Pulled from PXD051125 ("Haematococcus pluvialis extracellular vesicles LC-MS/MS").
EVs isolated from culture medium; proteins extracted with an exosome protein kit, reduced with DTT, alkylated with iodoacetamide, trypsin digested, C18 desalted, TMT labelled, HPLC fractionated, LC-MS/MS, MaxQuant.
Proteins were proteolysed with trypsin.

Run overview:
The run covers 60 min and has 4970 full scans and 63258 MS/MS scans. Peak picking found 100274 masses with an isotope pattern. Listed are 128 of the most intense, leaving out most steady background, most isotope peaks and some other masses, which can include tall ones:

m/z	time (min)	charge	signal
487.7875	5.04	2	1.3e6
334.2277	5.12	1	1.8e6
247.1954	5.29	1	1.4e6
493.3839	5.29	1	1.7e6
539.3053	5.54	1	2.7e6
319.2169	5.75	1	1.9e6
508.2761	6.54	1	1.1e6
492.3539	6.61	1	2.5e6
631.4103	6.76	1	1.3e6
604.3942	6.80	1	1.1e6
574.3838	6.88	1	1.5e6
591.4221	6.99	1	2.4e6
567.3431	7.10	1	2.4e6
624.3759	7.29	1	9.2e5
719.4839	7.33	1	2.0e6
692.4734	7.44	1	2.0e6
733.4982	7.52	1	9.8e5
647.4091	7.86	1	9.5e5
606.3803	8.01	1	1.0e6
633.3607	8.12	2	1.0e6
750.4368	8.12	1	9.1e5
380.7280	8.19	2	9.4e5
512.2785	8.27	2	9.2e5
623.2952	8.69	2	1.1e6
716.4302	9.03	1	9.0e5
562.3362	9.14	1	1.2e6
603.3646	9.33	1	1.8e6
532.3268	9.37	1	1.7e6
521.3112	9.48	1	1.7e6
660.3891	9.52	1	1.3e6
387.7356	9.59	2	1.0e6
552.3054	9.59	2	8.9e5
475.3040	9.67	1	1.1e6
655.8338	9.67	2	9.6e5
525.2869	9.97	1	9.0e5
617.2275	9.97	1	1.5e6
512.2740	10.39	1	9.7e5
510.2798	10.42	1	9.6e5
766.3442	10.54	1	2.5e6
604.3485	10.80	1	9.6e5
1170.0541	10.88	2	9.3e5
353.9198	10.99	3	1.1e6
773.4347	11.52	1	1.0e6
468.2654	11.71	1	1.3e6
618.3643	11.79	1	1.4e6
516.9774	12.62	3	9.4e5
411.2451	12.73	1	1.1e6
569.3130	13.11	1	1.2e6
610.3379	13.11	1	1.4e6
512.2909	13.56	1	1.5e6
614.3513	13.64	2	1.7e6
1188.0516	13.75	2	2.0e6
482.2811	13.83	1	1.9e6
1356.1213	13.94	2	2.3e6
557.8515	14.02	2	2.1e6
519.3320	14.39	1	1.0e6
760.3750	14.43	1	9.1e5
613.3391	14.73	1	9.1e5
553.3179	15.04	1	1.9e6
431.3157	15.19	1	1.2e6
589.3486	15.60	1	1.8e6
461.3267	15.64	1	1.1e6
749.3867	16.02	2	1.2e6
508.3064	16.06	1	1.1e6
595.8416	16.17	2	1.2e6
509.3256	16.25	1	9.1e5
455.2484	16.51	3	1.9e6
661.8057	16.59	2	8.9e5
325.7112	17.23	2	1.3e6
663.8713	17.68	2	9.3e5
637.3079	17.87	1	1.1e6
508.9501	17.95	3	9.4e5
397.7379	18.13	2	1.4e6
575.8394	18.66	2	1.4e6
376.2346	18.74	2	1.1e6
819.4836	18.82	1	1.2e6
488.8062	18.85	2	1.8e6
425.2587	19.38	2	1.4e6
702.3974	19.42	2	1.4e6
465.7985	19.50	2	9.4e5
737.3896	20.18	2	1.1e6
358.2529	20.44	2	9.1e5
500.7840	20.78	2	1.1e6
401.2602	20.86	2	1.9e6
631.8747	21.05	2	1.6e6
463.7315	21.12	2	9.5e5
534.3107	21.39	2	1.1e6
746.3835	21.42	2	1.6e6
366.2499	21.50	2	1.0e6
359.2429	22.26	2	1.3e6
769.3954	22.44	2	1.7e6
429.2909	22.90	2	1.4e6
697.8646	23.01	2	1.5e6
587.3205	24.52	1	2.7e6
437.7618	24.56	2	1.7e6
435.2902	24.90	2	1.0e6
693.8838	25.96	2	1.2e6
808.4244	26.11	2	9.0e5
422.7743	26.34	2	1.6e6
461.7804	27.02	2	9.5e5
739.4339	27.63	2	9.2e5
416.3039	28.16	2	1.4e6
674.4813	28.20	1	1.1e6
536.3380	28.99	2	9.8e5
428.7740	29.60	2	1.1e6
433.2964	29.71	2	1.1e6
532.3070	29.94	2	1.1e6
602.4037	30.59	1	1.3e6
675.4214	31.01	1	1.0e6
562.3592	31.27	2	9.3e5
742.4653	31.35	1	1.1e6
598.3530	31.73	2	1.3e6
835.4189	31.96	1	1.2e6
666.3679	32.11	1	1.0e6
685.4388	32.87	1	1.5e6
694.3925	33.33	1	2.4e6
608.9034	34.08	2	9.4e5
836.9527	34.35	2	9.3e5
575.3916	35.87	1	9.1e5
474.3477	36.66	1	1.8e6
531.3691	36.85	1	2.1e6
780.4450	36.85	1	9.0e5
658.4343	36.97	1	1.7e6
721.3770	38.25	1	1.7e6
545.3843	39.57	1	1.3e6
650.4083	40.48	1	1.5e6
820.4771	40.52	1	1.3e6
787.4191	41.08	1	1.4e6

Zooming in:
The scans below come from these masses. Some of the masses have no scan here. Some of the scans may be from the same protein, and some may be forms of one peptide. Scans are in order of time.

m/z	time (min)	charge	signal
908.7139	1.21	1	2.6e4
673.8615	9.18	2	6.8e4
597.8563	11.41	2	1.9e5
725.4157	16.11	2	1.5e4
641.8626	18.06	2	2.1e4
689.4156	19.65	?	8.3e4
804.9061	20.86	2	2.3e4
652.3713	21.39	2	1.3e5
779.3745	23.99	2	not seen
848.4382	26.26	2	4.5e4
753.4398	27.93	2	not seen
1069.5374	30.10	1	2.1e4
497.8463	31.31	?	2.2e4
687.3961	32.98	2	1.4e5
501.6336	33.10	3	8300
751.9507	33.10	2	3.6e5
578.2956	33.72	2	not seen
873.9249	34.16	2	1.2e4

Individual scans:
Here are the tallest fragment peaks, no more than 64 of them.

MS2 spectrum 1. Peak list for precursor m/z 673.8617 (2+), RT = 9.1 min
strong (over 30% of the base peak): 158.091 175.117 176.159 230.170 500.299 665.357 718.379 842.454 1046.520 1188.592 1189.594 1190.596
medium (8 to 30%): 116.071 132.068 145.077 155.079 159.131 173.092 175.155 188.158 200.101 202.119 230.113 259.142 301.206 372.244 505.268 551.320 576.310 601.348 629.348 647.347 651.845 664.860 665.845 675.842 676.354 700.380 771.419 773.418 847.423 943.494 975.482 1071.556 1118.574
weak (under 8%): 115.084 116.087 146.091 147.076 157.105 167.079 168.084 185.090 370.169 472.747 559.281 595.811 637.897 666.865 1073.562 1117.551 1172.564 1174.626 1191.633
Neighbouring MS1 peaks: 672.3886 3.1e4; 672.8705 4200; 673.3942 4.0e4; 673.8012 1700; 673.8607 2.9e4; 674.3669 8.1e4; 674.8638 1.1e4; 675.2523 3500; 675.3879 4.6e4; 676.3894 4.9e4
Fragment assignments:
175.117	y1 +R
505.268	y4 +TQT
576.310	y5 +A
647.347	y6 +A
718.379	y7 +A
847.423	y8 +E
975.482	y9 +Q
1046.520	y10 +A
301.206	b1 +(tmt)-A
372.244	b2 +A
500.299	b3 +Q
629.348	b4 +E
700.380	b5 +A
771.419	b6 +A
842.454	b7 +A
943.494	b8 +T
1071.556	b9 +Q
158.091	y1-NH3
259.142	y2-NH3
559.281	y5-NH3
601.348	a4
664.860	precursor-H2O++
665.357	precursor-NH3++
155.079	internal AT-H2O
173.092	internal AT
200.101	internal AQ
202.119	internal TQ-CO
230.113	internal TQ
230.170	intact tag
Best hit: (tmt)-AAQEAAATQTR
Confidence: 99%
Next best: none in contention
From: GIY-YIG domain-containing protein (HaLaN_21633, A0A699ZMN4, Haematococcus lacustris)

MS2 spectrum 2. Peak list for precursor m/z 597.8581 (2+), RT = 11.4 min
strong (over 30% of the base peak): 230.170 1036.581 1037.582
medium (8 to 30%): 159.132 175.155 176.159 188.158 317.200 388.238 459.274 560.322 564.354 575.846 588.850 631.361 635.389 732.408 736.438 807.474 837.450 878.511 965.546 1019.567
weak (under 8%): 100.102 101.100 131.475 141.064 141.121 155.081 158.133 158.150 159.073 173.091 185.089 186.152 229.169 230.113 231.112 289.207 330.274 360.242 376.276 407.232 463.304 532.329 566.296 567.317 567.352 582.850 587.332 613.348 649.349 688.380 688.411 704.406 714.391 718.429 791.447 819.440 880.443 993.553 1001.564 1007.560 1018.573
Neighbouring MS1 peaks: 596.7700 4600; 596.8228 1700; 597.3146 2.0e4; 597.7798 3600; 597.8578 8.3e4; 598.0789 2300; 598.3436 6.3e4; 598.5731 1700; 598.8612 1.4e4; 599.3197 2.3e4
Fragment assignments:
376.276	y1 +K(tmt)
463.304	y2 +S
564.354	y3 +T
635.389	y4 +A
736.438	y5 +T
807.474	y6 +A
878.511	y7 +A
317.200	b1 +(tmt)-S
388.238	b2 +A
459.274	b3 +A
560.322	b4 +T
631.361	b5 +A
732.408	b6 +T
819.440	b7 +S
718.429	y5-H2O
613.348	b5-H2O
714.391	b6-H2O
289.207	a1
360.242	a2
532.329	a4
791.447	a7
588.850	precursor-H2O++
230.170	intact tag
Best hit: (tmt)-SAATATSK(tmt)
Confidence: 99%
Next best: none in contention
From: Spindle assembly abnormal 6-like protein (HaLaN_18829, A0A699ZPD9, Haematococcus lacustris)

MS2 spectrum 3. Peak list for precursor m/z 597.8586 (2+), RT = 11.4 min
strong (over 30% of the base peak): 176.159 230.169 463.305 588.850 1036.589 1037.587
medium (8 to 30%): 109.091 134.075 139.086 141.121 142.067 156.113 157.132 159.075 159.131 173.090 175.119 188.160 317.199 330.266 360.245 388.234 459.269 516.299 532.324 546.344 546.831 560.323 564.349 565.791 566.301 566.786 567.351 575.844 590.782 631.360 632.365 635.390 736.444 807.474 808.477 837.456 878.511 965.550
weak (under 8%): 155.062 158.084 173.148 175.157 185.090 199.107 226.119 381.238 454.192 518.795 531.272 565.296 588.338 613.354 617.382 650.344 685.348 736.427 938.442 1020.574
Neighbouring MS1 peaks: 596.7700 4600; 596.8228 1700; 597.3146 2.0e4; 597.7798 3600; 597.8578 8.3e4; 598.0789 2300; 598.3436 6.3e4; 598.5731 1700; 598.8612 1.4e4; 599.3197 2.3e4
The same precursor as scan 2 and at about the same time. The peaks in common include scan 2's b4, b5, y2, y3, y4, y5, y6 and y7.
Fragment assignments:
463.305	y2 +SK(tmt)
564.349	y3 +T
635.390	y4 +A
736.444	y5 +T
807.474	y6 +A
878.511	y7 +A
317.199	b1 +(tmt)-S
388.234	b2 +A
459.269	b3 +A
560.323	b4 +T
631.360	b5 +A
546.344	y3-H2O
617.382	y4-H2O
613.354	b5-H2O
360.245	a2
532.324	a4
588.850	precursor-H2O++
230.169	intact tag
Best hit: (tmt)-SAATATSK(tmt)
Confidence: 99%
Next best: none in contention
From: Spindle assembly abnormal 6-like protein (HaLaN_18829, A0A699ZPD9, Haematococcus lacustris)

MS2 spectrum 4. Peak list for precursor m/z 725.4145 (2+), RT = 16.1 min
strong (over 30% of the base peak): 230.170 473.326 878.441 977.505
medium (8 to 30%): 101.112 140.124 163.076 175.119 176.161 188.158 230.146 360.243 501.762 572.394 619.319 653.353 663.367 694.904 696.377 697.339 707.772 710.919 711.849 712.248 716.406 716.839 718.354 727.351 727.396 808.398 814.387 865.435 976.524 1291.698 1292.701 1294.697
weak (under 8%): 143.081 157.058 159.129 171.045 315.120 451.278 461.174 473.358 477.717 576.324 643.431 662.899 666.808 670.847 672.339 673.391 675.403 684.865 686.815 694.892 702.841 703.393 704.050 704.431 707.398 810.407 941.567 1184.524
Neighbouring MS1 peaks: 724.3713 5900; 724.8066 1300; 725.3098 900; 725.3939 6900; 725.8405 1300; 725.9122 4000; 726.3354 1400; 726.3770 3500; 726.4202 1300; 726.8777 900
Fragment assignments:
473.326	y2 +PK(tmt)
572.394	y3 +V
643.431	y4 +A
619.319	b5
878.441	b8 +TSA
977.505	b9 +V
360.243	a2
716.406	precursor-H2O++
230.170	intact tag
Best hit: (tmt)-ASGSSTSAVPK(tmt)
Confidence: 50%
Next best: none in contention
From: Molecular chaperone (HaLaN_22082, A0A6A0A3F3, Haematococcus lacustris), if the peptide is right

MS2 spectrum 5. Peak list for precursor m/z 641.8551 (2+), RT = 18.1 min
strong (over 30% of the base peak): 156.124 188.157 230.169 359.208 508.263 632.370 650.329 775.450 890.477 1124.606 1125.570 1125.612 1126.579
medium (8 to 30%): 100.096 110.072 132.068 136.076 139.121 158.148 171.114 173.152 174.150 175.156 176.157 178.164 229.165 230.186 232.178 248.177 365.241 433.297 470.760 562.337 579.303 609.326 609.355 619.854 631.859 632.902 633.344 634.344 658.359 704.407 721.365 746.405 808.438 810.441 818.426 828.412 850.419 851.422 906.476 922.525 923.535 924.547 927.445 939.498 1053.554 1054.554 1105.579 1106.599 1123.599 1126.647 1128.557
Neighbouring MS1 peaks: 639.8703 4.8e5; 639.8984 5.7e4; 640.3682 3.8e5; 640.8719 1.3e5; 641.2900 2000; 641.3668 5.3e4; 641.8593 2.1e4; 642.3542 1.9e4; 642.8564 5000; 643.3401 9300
Fragment assignments:
433.297	y2 +GK(tmt)
562.337	y3 +E
704.407	y5 +AA
775.450	y6 +A
890.477	y7 +D
508.263	b2 +(tmt)-YD
579.303	b3 +A
650.329	b4 +A
721.365	b5 +A
850.419	b6 +E
365.241	a1
633.344	precursor-NH3++
136.076	Imm-Y
230.169	intact tag
Best hit: (tmt)-YDAAAEGK(tmt)
Confidence: 98%
Next best: none in contention
From: 20 kDa chaperonin, chloroplastic (HaLaN_16361, A0A699ZK98, Haematococcus lacustris)

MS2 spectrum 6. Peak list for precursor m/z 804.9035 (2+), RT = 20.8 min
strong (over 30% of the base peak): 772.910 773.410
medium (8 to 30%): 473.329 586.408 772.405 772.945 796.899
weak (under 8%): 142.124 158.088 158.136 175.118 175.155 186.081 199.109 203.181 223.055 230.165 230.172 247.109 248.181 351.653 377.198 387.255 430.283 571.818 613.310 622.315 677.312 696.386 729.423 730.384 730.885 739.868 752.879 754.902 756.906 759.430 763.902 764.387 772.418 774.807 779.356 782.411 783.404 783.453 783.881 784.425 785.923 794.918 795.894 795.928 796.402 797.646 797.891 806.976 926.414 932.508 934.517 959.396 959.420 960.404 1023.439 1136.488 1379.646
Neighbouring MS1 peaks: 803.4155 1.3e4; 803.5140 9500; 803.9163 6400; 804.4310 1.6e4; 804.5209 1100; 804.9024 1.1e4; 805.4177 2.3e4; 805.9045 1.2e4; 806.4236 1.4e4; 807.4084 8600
Fragment assignments: -
Best hit: not identified

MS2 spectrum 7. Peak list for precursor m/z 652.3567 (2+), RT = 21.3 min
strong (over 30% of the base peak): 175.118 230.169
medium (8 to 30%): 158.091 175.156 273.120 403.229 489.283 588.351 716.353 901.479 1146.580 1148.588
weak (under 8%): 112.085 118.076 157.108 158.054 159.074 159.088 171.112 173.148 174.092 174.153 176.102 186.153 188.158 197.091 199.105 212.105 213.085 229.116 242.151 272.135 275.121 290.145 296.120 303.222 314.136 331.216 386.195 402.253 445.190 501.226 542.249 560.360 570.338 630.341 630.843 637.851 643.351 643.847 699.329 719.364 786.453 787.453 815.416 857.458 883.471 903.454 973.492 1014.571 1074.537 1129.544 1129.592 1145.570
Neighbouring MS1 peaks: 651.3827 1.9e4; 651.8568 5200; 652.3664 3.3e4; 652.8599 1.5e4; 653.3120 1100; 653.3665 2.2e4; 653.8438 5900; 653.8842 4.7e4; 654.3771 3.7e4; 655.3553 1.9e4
Fragment assignments:
175.118	y1 +R
290.145	y2 +D
403.229	y3 +I
716.353	y6 +PTD
815.416	y7 +V
973.492	y9 +AS
331.216	b1 +(tmt)-T
402.253	b2 +A
489.283	b3 +S
588.351	b4 +V
786.453	b6 +PT
901.479	b7 +D
1014.571	b8 +I
1129.592	b9 +D
157.108	y1-H2O
158.091	y1-NH3
272.135	y2-H2O
273.120	y2-NH3
501.226	y4-NH3
699.329	y6-NH3
570.338	b4-H2O
883.471	b7-H2O
303.222	a1
560.360	a4
643.351	precursor-H2O++
643.847	precursor-NH3++
171.112	internal PT-CO
199.105	internal PT
229.116	internal DI
445.190	internal TDID
112.085	Imm-R-NH3
230.169	intact tag
787.453	b6 isotope
Best hit: (tmt)-TASVPTDIDR
Confidence: 99%
Next best: none in contention
From: Methyltransf_25 domain-containing protein (HaLaN_02388, A0A699YN85, Haematococcus lacustris)

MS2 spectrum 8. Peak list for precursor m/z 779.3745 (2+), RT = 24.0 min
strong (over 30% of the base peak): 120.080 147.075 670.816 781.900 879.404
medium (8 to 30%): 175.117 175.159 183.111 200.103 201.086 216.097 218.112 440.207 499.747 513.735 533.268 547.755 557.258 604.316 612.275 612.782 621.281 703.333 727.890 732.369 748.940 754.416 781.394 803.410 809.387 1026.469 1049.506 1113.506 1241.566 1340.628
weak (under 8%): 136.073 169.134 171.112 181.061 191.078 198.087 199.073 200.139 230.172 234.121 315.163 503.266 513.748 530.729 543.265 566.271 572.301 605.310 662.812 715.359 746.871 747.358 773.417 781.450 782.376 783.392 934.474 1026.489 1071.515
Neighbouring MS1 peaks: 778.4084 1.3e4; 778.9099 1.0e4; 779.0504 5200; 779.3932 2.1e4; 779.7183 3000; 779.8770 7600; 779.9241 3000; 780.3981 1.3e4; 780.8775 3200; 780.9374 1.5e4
Fragment assignments:
147.075	y1 +Q
218.112	y2 +A
503.266	b3 +(tmt)-TGD
604.316	b4 +T
732.369	b5 +Q
879.404	b6 +M(ox)
1026.469	b7 +F
1113.506	b8 +S
1241.566	b9 +Q
1340.628	b10 +V
200.103	y2-H2O
201.086	y2-NH3
1049.506	b8-CH4SO
315.163	internal SQV
120.080	Imm-F
Best hit: (tmt)-TGDTQM(ox)FSQVAQ
Confidence: 99%
Next best: none in contention
From: PCI domain-containing protein (HaLaN_08319, A0A699YTN6, Haematococcus lacustris)

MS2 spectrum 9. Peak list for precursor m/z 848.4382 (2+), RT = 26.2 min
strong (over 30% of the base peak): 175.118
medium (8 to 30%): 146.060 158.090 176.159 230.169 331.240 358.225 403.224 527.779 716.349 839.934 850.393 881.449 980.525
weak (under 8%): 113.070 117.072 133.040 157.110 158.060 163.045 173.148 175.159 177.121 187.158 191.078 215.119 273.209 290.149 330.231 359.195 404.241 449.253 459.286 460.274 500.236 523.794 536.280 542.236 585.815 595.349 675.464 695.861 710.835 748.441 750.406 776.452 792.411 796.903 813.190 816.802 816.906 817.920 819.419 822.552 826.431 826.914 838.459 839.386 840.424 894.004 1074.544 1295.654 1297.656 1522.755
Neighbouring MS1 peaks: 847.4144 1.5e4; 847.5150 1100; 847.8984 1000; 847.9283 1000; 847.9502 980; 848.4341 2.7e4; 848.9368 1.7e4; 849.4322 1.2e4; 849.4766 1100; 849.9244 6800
Against scan 7, the neutral mass is about 392.16 Da heavier. The peaks in common include scan 7's y1, y2, y3 and y6. Shifted by that mass: scan 7's b3 to 881.449 (b6 here), b4 to 980.525 (b7 here).
Fragment assignments:
175.118	y1 +R
290.149	y2 +D
403.224	y3 +I
716.349	y6 +PTD
1074.544	y10
358.225	b1 +(tmt)-Q
881.449	b6
980.525	b7 +V
158.090	y1-NH3
500.236	y4-H2O
330.231	a1
839.934	precursor-NH3++
230.169	intact tag
Best hit: (tmt)-QTYTASVPTDIDR
Confidence: 90%
Next best: none in contention
From: Methyltransf_25 domain-containing protein (HaLaN_02388, A0A699YN85, Haematococcus lacustris)

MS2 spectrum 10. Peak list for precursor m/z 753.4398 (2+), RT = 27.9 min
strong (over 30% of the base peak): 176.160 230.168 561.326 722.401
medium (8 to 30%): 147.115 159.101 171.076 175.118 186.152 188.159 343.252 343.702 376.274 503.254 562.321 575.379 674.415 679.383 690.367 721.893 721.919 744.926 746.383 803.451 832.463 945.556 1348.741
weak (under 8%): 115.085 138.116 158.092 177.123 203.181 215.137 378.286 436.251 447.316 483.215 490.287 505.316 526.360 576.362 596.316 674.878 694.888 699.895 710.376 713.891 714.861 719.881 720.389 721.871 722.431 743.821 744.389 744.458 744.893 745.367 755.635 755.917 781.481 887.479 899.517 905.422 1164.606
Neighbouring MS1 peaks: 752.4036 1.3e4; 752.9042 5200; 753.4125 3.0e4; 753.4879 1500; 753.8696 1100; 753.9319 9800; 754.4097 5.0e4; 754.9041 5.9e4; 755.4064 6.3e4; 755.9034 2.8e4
Fragment assignments:
376.274	y1 +K(tmt)
447.316	y2 +A
575.379	y3 +Q
832.463	y5 +EQ
945.556	y6 +L
561.326	b3 +(tmt)-TMV
674.415	b4 +L
803.451	b5 +E
343.702	y4-NH3++
744.926	precursor-NH3++
230.168	intact tag
Best hit: (tmt)-TMVLEQQAK(tmt)
Confidence: 99%
Next best: none in contention
From: Spindle assembly abnormal 6-like protein (HaLaN_18829, A0A699ZPD9, Haematococcus lacustris)

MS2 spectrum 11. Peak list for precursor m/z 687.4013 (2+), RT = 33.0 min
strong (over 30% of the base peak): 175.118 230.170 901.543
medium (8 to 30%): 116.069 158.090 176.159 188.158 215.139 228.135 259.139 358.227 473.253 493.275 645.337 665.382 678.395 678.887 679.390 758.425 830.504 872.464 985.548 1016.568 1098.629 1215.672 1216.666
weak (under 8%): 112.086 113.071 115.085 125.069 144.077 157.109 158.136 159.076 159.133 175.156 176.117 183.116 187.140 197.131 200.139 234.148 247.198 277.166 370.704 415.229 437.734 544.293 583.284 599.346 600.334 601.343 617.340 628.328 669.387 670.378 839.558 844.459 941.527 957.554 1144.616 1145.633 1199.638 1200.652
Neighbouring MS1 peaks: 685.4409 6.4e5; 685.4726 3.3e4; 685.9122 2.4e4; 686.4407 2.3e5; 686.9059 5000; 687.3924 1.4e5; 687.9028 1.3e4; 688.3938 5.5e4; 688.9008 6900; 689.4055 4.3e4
Fragment assignments:
175.118	y1 +R
830.504	y7
901.543	y8 +A
1016.568	y9 +D
358.227	b1 +(tmt)-Q
473.253	b2 +D
544.293	b3 +A
645.337	b4 +T
758.425	b5 +L
872.464	b6 +N
985.548	b7 +L
1098.629	b8 +I
157.109	y1-H2O
158.090	y1-NH3
259.139	y2-NH3
599.346	y5-NH3
617.340	a4
957.554	a7
678.395	precursor-H2O++
678.887	precursor-NH3++
200.139	internal LN-CO
215.139	internal TL
228.135	internal LN
112.086	Imm-R-NH3
230.170	intact tag
679.390	precursor-NH3++ isotope
Best hit: (tmt)-QDATLNLITR
Confidence: 99%
Next best: none in contention
From: PCI domain-containing protein (HaLaN_08319, A0A699YTN6, Haematococcus lacustris)

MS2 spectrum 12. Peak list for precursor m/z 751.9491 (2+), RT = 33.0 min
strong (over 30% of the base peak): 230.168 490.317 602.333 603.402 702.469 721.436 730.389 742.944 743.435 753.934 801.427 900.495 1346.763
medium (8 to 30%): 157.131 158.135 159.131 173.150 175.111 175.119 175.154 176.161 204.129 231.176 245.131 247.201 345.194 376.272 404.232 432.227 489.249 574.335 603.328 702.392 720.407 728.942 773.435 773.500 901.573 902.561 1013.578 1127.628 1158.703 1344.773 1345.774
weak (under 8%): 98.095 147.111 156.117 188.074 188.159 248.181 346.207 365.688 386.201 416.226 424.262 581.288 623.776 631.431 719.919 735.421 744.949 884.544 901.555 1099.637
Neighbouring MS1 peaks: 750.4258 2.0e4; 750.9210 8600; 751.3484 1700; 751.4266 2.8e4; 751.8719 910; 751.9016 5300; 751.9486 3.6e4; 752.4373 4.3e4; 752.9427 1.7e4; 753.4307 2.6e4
Fragment assignments:
376.272	y1 +K(tmt)
490.317	y2 +N
603.402	y3 +I
702.469	y4 +V
773.500	y5 +A
901.573	y6 +Q
1158.703	y9 +SGI
345.194	b1 +(tmt)-D
432.227	b2 +S
489.249	b3 +G
602.333	b4 +I
730.389	b5 +Q
801.427	b6 +A
900.495	b7 +V
1013.578	b8 +I
1127.628	b9 +N
884.544	y6-NH3
404.232	a2
574.335	a4
702.392	a5
773.435	a6
742.944	precursor-H2O++
743.435	precursor-NH3++
386.201	internal SGIQ
230.168	intact tag
Best hit: (tmt)-DSGIQAVINK(tmt)
Confidence: 99%
Next best: none in contention
From: Protein GPR107 (HaLaN_07828, A0A699YQM2, Haematococcus lacustris)

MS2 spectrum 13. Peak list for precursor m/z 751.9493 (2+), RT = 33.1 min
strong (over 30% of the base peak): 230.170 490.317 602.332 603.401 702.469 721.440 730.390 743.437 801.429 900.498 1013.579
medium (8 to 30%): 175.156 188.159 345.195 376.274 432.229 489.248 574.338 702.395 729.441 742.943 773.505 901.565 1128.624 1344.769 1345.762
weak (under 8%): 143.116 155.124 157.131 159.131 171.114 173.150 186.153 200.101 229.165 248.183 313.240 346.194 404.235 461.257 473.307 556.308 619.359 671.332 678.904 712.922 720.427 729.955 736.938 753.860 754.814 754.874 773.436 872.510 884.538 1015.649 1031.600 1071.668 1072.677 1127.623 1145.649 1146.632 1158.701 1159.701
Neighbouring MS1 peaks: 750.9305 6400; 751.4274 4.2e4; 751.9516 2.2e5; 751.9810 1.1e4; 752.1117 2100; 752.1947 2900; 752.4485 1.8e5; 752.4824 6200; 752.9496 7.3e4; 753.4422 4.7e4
The same precursor as scan 12 and at about the same time. Shared peaks include that scan's b9, y1, y2, y3, y4, y5, y6 and y9.
Fragment assignments:
376.274	y1 +K(tmt)
490.317	y2 +N
603.401	y3 +I
702.469	y4 +V
773.505	y5 +A
901.565	y6 +Q
1071.668	y8 +GI
1158.701	y9 +S
345.195	b1 +(tmt)-D
432.229	b2 +S
489.248	b3 +G
602.332	b4 +I
730.390	b5 +Q
801.429	b6 +A
900.498	b7 +V
1013.579	b8 +I
1127.623	b9 +N
884.538	y6-NH3
404.235	a2
461.257	a3
574.338	a4
702.395	a5
773.436	a6
742.943	precursor-H2O++
743.437	precursor-NH3++
143.116	internal GI-CO
171.114	internal GI
200.101	internal QA
230.170	intact tag
1072.677	y8 isotope
1128.624	b9 isotope
1159.701	y9 isotope
Best hit: (tmt)-DSGIQAVINK(tmt)
Confidence: 99%
Next best: none in contention
From: Protein GPR107 (HaLaN_07828, A0A699YQM2, Haematococcus lacustris)

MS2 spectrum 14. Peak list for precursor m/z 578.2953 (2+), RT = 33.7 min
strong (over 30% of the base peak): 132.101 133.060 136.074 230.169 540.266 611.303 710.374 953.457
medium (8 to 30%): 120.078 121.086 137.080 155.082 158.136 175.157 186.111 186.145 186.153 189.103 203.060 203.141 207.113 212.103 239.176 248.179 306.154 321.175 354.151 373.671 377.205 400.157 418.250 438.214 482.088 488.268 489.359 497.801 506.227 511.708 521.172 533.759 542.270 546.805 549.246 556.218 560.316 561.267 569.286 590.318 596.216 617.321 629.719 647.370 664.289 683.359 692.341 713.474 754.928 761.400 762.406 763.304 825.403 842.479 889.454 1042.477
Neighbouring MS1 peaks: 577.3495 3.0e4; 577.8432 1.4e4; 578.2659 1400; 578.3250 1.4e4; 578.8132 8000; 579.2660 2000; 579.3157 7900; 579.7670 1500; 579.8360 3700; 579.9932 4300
Fragment assignments:
132.101	y1 +L
203.141	y2 +A
377.205	b1 +(tmt)-M(ox)
540.266	b2 +Y
611.303	b3 +A
710.374	b4 +V
825.403	b5 +D
953.457	b6 +Q
761.400	b5-CH4SO
889.454	b6-CH4SO
569.286	precursor-H2O++
136.074	Imm-Y
230.169	intact tag
Best hit: (tmt)-M(ox)YAVDQAL
Confidence: 99%
Next best: none in contention
From: Vta1/callose synthase N-terminal domain-containing protein (HaLaN_31300, A0A6A0AIM6, Haematococcus lacustris)

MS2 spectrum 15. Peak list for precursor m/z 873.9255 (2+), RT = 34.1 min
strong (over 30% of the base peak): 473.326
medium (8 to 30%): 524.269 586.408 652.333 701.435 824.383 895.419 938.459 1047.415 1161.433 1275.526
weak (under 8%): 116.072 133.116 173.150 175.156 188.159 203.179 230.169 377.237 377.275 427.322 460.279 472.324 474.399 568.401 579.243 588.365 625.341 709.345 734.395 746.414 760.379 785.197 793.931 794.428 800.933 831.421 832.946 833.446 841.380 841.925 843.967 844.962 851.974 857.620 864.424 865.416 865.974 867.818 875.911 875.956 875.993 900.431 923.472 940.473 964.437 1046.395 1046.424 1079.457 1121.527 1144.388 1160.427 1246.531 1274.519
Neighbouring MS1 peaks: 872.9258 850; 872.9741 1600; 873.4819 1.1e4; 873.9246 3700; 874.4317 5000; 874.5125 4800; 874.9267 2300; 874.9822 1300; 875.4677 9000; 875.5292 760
Fragment assignments:
473.326	y2 +PK(tmt)
586.408	y3 +L
701.435	y4 +D
923.472	y6 +AC(triox)
377.237	b1 +(tmt)-F
524.269	b2 +M(ox)
652.333	b3 +Q
709.345	b4 +G
824.383	b5 +D
895.419	b6 +A
1046.424	b7 +C(triox)
1161.433	b8 +D
1274.519	b9 +L
568.401	y3-H2O
760.379	b5-CH4SO
831.421	b6-CH4SO
1144.388	b8-NH3
841.925	precursor-CH4SO++
865.416	precursor-NH3++
230.169	intact tag
1275.526	b9 isotope
Best hit: (tmt)-FM(ox)QGDAC(triox)DLPK(tmt)
Confidence: 90%
Next best: none in contention
From: Methyltransf_25 domain-containing protein (HaLaN_02388, A0A699YN85, Haematococcus lacustris)

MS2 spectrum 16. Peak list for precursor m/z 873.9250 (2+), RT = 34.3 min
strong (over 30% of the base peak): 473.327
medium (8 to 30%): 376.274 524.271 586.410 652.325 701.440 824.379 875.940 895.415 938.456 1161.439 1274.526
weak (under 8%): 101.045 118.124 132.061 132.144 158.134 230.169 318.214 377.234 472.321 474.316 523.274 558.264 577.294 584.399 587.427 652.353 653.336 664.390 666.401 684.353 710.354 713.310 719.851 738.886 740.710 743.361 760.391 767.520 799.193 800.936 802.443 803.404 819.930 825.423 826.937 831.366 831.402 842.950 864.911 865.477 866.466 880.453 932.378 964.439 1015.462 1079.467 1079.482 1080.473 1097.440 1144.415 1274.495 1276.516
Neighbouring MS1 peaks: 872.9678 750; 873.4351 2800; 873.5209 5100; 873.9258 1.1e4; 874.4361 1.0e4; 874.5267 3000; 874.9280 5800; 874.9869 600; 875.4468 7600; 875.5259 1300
The same precursor as scan 15 and at about the same time. Shared peaks include that scan's b3, b5, b6, b8, b9, y2, y3 and y4.
Fragment assignments:
376.274	y1 +K(tmt)
473.327	y2 +P
586.410	y3 +L
701.440	y4 +D
377.234	b1 +(tmt)-F
524.271	b2 +M(ox)
652.325	b3 +Q
824.379	b5 +GD
895.415	b6 +A
1161.439	b8 +C(triox)D
1274.526	b9 +L
1097.440	b8-CH4SO
1144.415	b8-NH3
864.911	precursor-H2O++
230.169	intact tag
Best hit: (tmt)-FM(ox)QGDAC(triox)DLPK(tmt)
Confidence: 90%
Next best: none in contention
From: Methyltransf_25 domain-containing protein (HaLaN_02388, A0A699YN85, Haematococcus lacustris)

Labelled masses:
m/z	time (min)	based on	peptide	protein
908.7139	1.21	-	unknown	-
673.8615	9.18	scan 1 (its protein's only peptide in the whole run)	(tmt)-AAQEAAATQTR	GIY-YIG domain-containing protein (A0A699ZMN4) (rests on one peptide)
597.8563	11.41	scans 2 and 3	(tmt)-SAATATSK(tmt)	Spindle assembly abnormal 6-like protein (A0A699ZPD9)
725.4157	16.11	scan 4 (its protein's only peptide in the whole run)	(tmt)-ASGSSTSAVPK(tmt) (uncertain)	Molecular chaperone (A0A6A0A3F3), if the peptide is right (rests on one peptide)
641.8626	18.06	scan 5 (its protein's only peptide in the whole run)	(tmt)-YDAAAEGK(tmt)	20 kDa chaperonin, chloroplastic (A0A699ZK98) (rests on one peptide)
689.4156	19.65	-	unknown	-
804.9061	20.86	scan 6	unknown	-
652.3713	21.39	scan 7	(tmt)-TASVPTDIDR	Methyltransf_25 domain-containing protein (A0A699YN85)
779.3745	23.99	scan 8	(tmt)-TGDTQM(ox)FSQVAQ	PCI domain-containing protein (A0A699YTN6)
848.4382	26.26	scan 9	(tmt)-QTYTASVPTDIDR	Methyltransf_25 domain-containing protein (A0A699YN85)
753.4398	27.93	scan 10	(tmt)-TMVLEQQAK(tmt)	Spindle assembly abnormal 6-like protein (A0A699ZPD9)
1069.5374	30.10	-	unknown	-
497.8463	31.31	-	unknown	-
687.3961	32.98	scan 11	(tmt)-QDATLNLITR	PCI domain-containing protein (A0A699YTN6)
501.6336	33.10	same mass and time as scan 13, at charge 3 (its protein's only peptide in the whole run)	(tmt)-DSGIQAVINK(tmt)	Protein GPR107 (A0A699YQM2) (rests on one peptide)
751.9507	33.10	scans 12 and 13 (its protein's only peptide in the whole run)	(tmt)-DSGIQAVINK(tmt)	Protein GPR107 (A0A699YQM2) (rests on one peptide)
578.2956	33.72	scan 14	(tmt)-M(ox)YAVDQAL	Vta1/callose synthase N-terminal domain-containing protein (A0A6A0AIM6)
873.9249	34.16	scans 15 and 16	(tmt)-FM(ox)QGDAC(triox)DLPK(tmt)	Methyltransf_25 domain-containing protein (A0A699YN85)

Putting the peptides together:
- Scans 2, 3 and 10: 2 peptides of Spindle assembly abnormal 6-like protein (HaLaN_18829, A0A699ZPD9, Haematococcus lacustris). These scans cover residues 11-27 of its 201 residues.
- Scans 7, 9, 15 and 16: 3 peptides of Methyltransf_25 domain-containing protein (HaLaN_02388, A0A699YN85, Haematococcus lacustris). These scans cover residues 44-56 and 61-71 of its 142 residues.
- Scans 8 and 11: 2 peptides of PCI domain-containing protein (HaLaN_08319, A0A699YTN6, Haematococcus lacustris). These scans cover residues 167-178 and 186-195 of its 209 residues.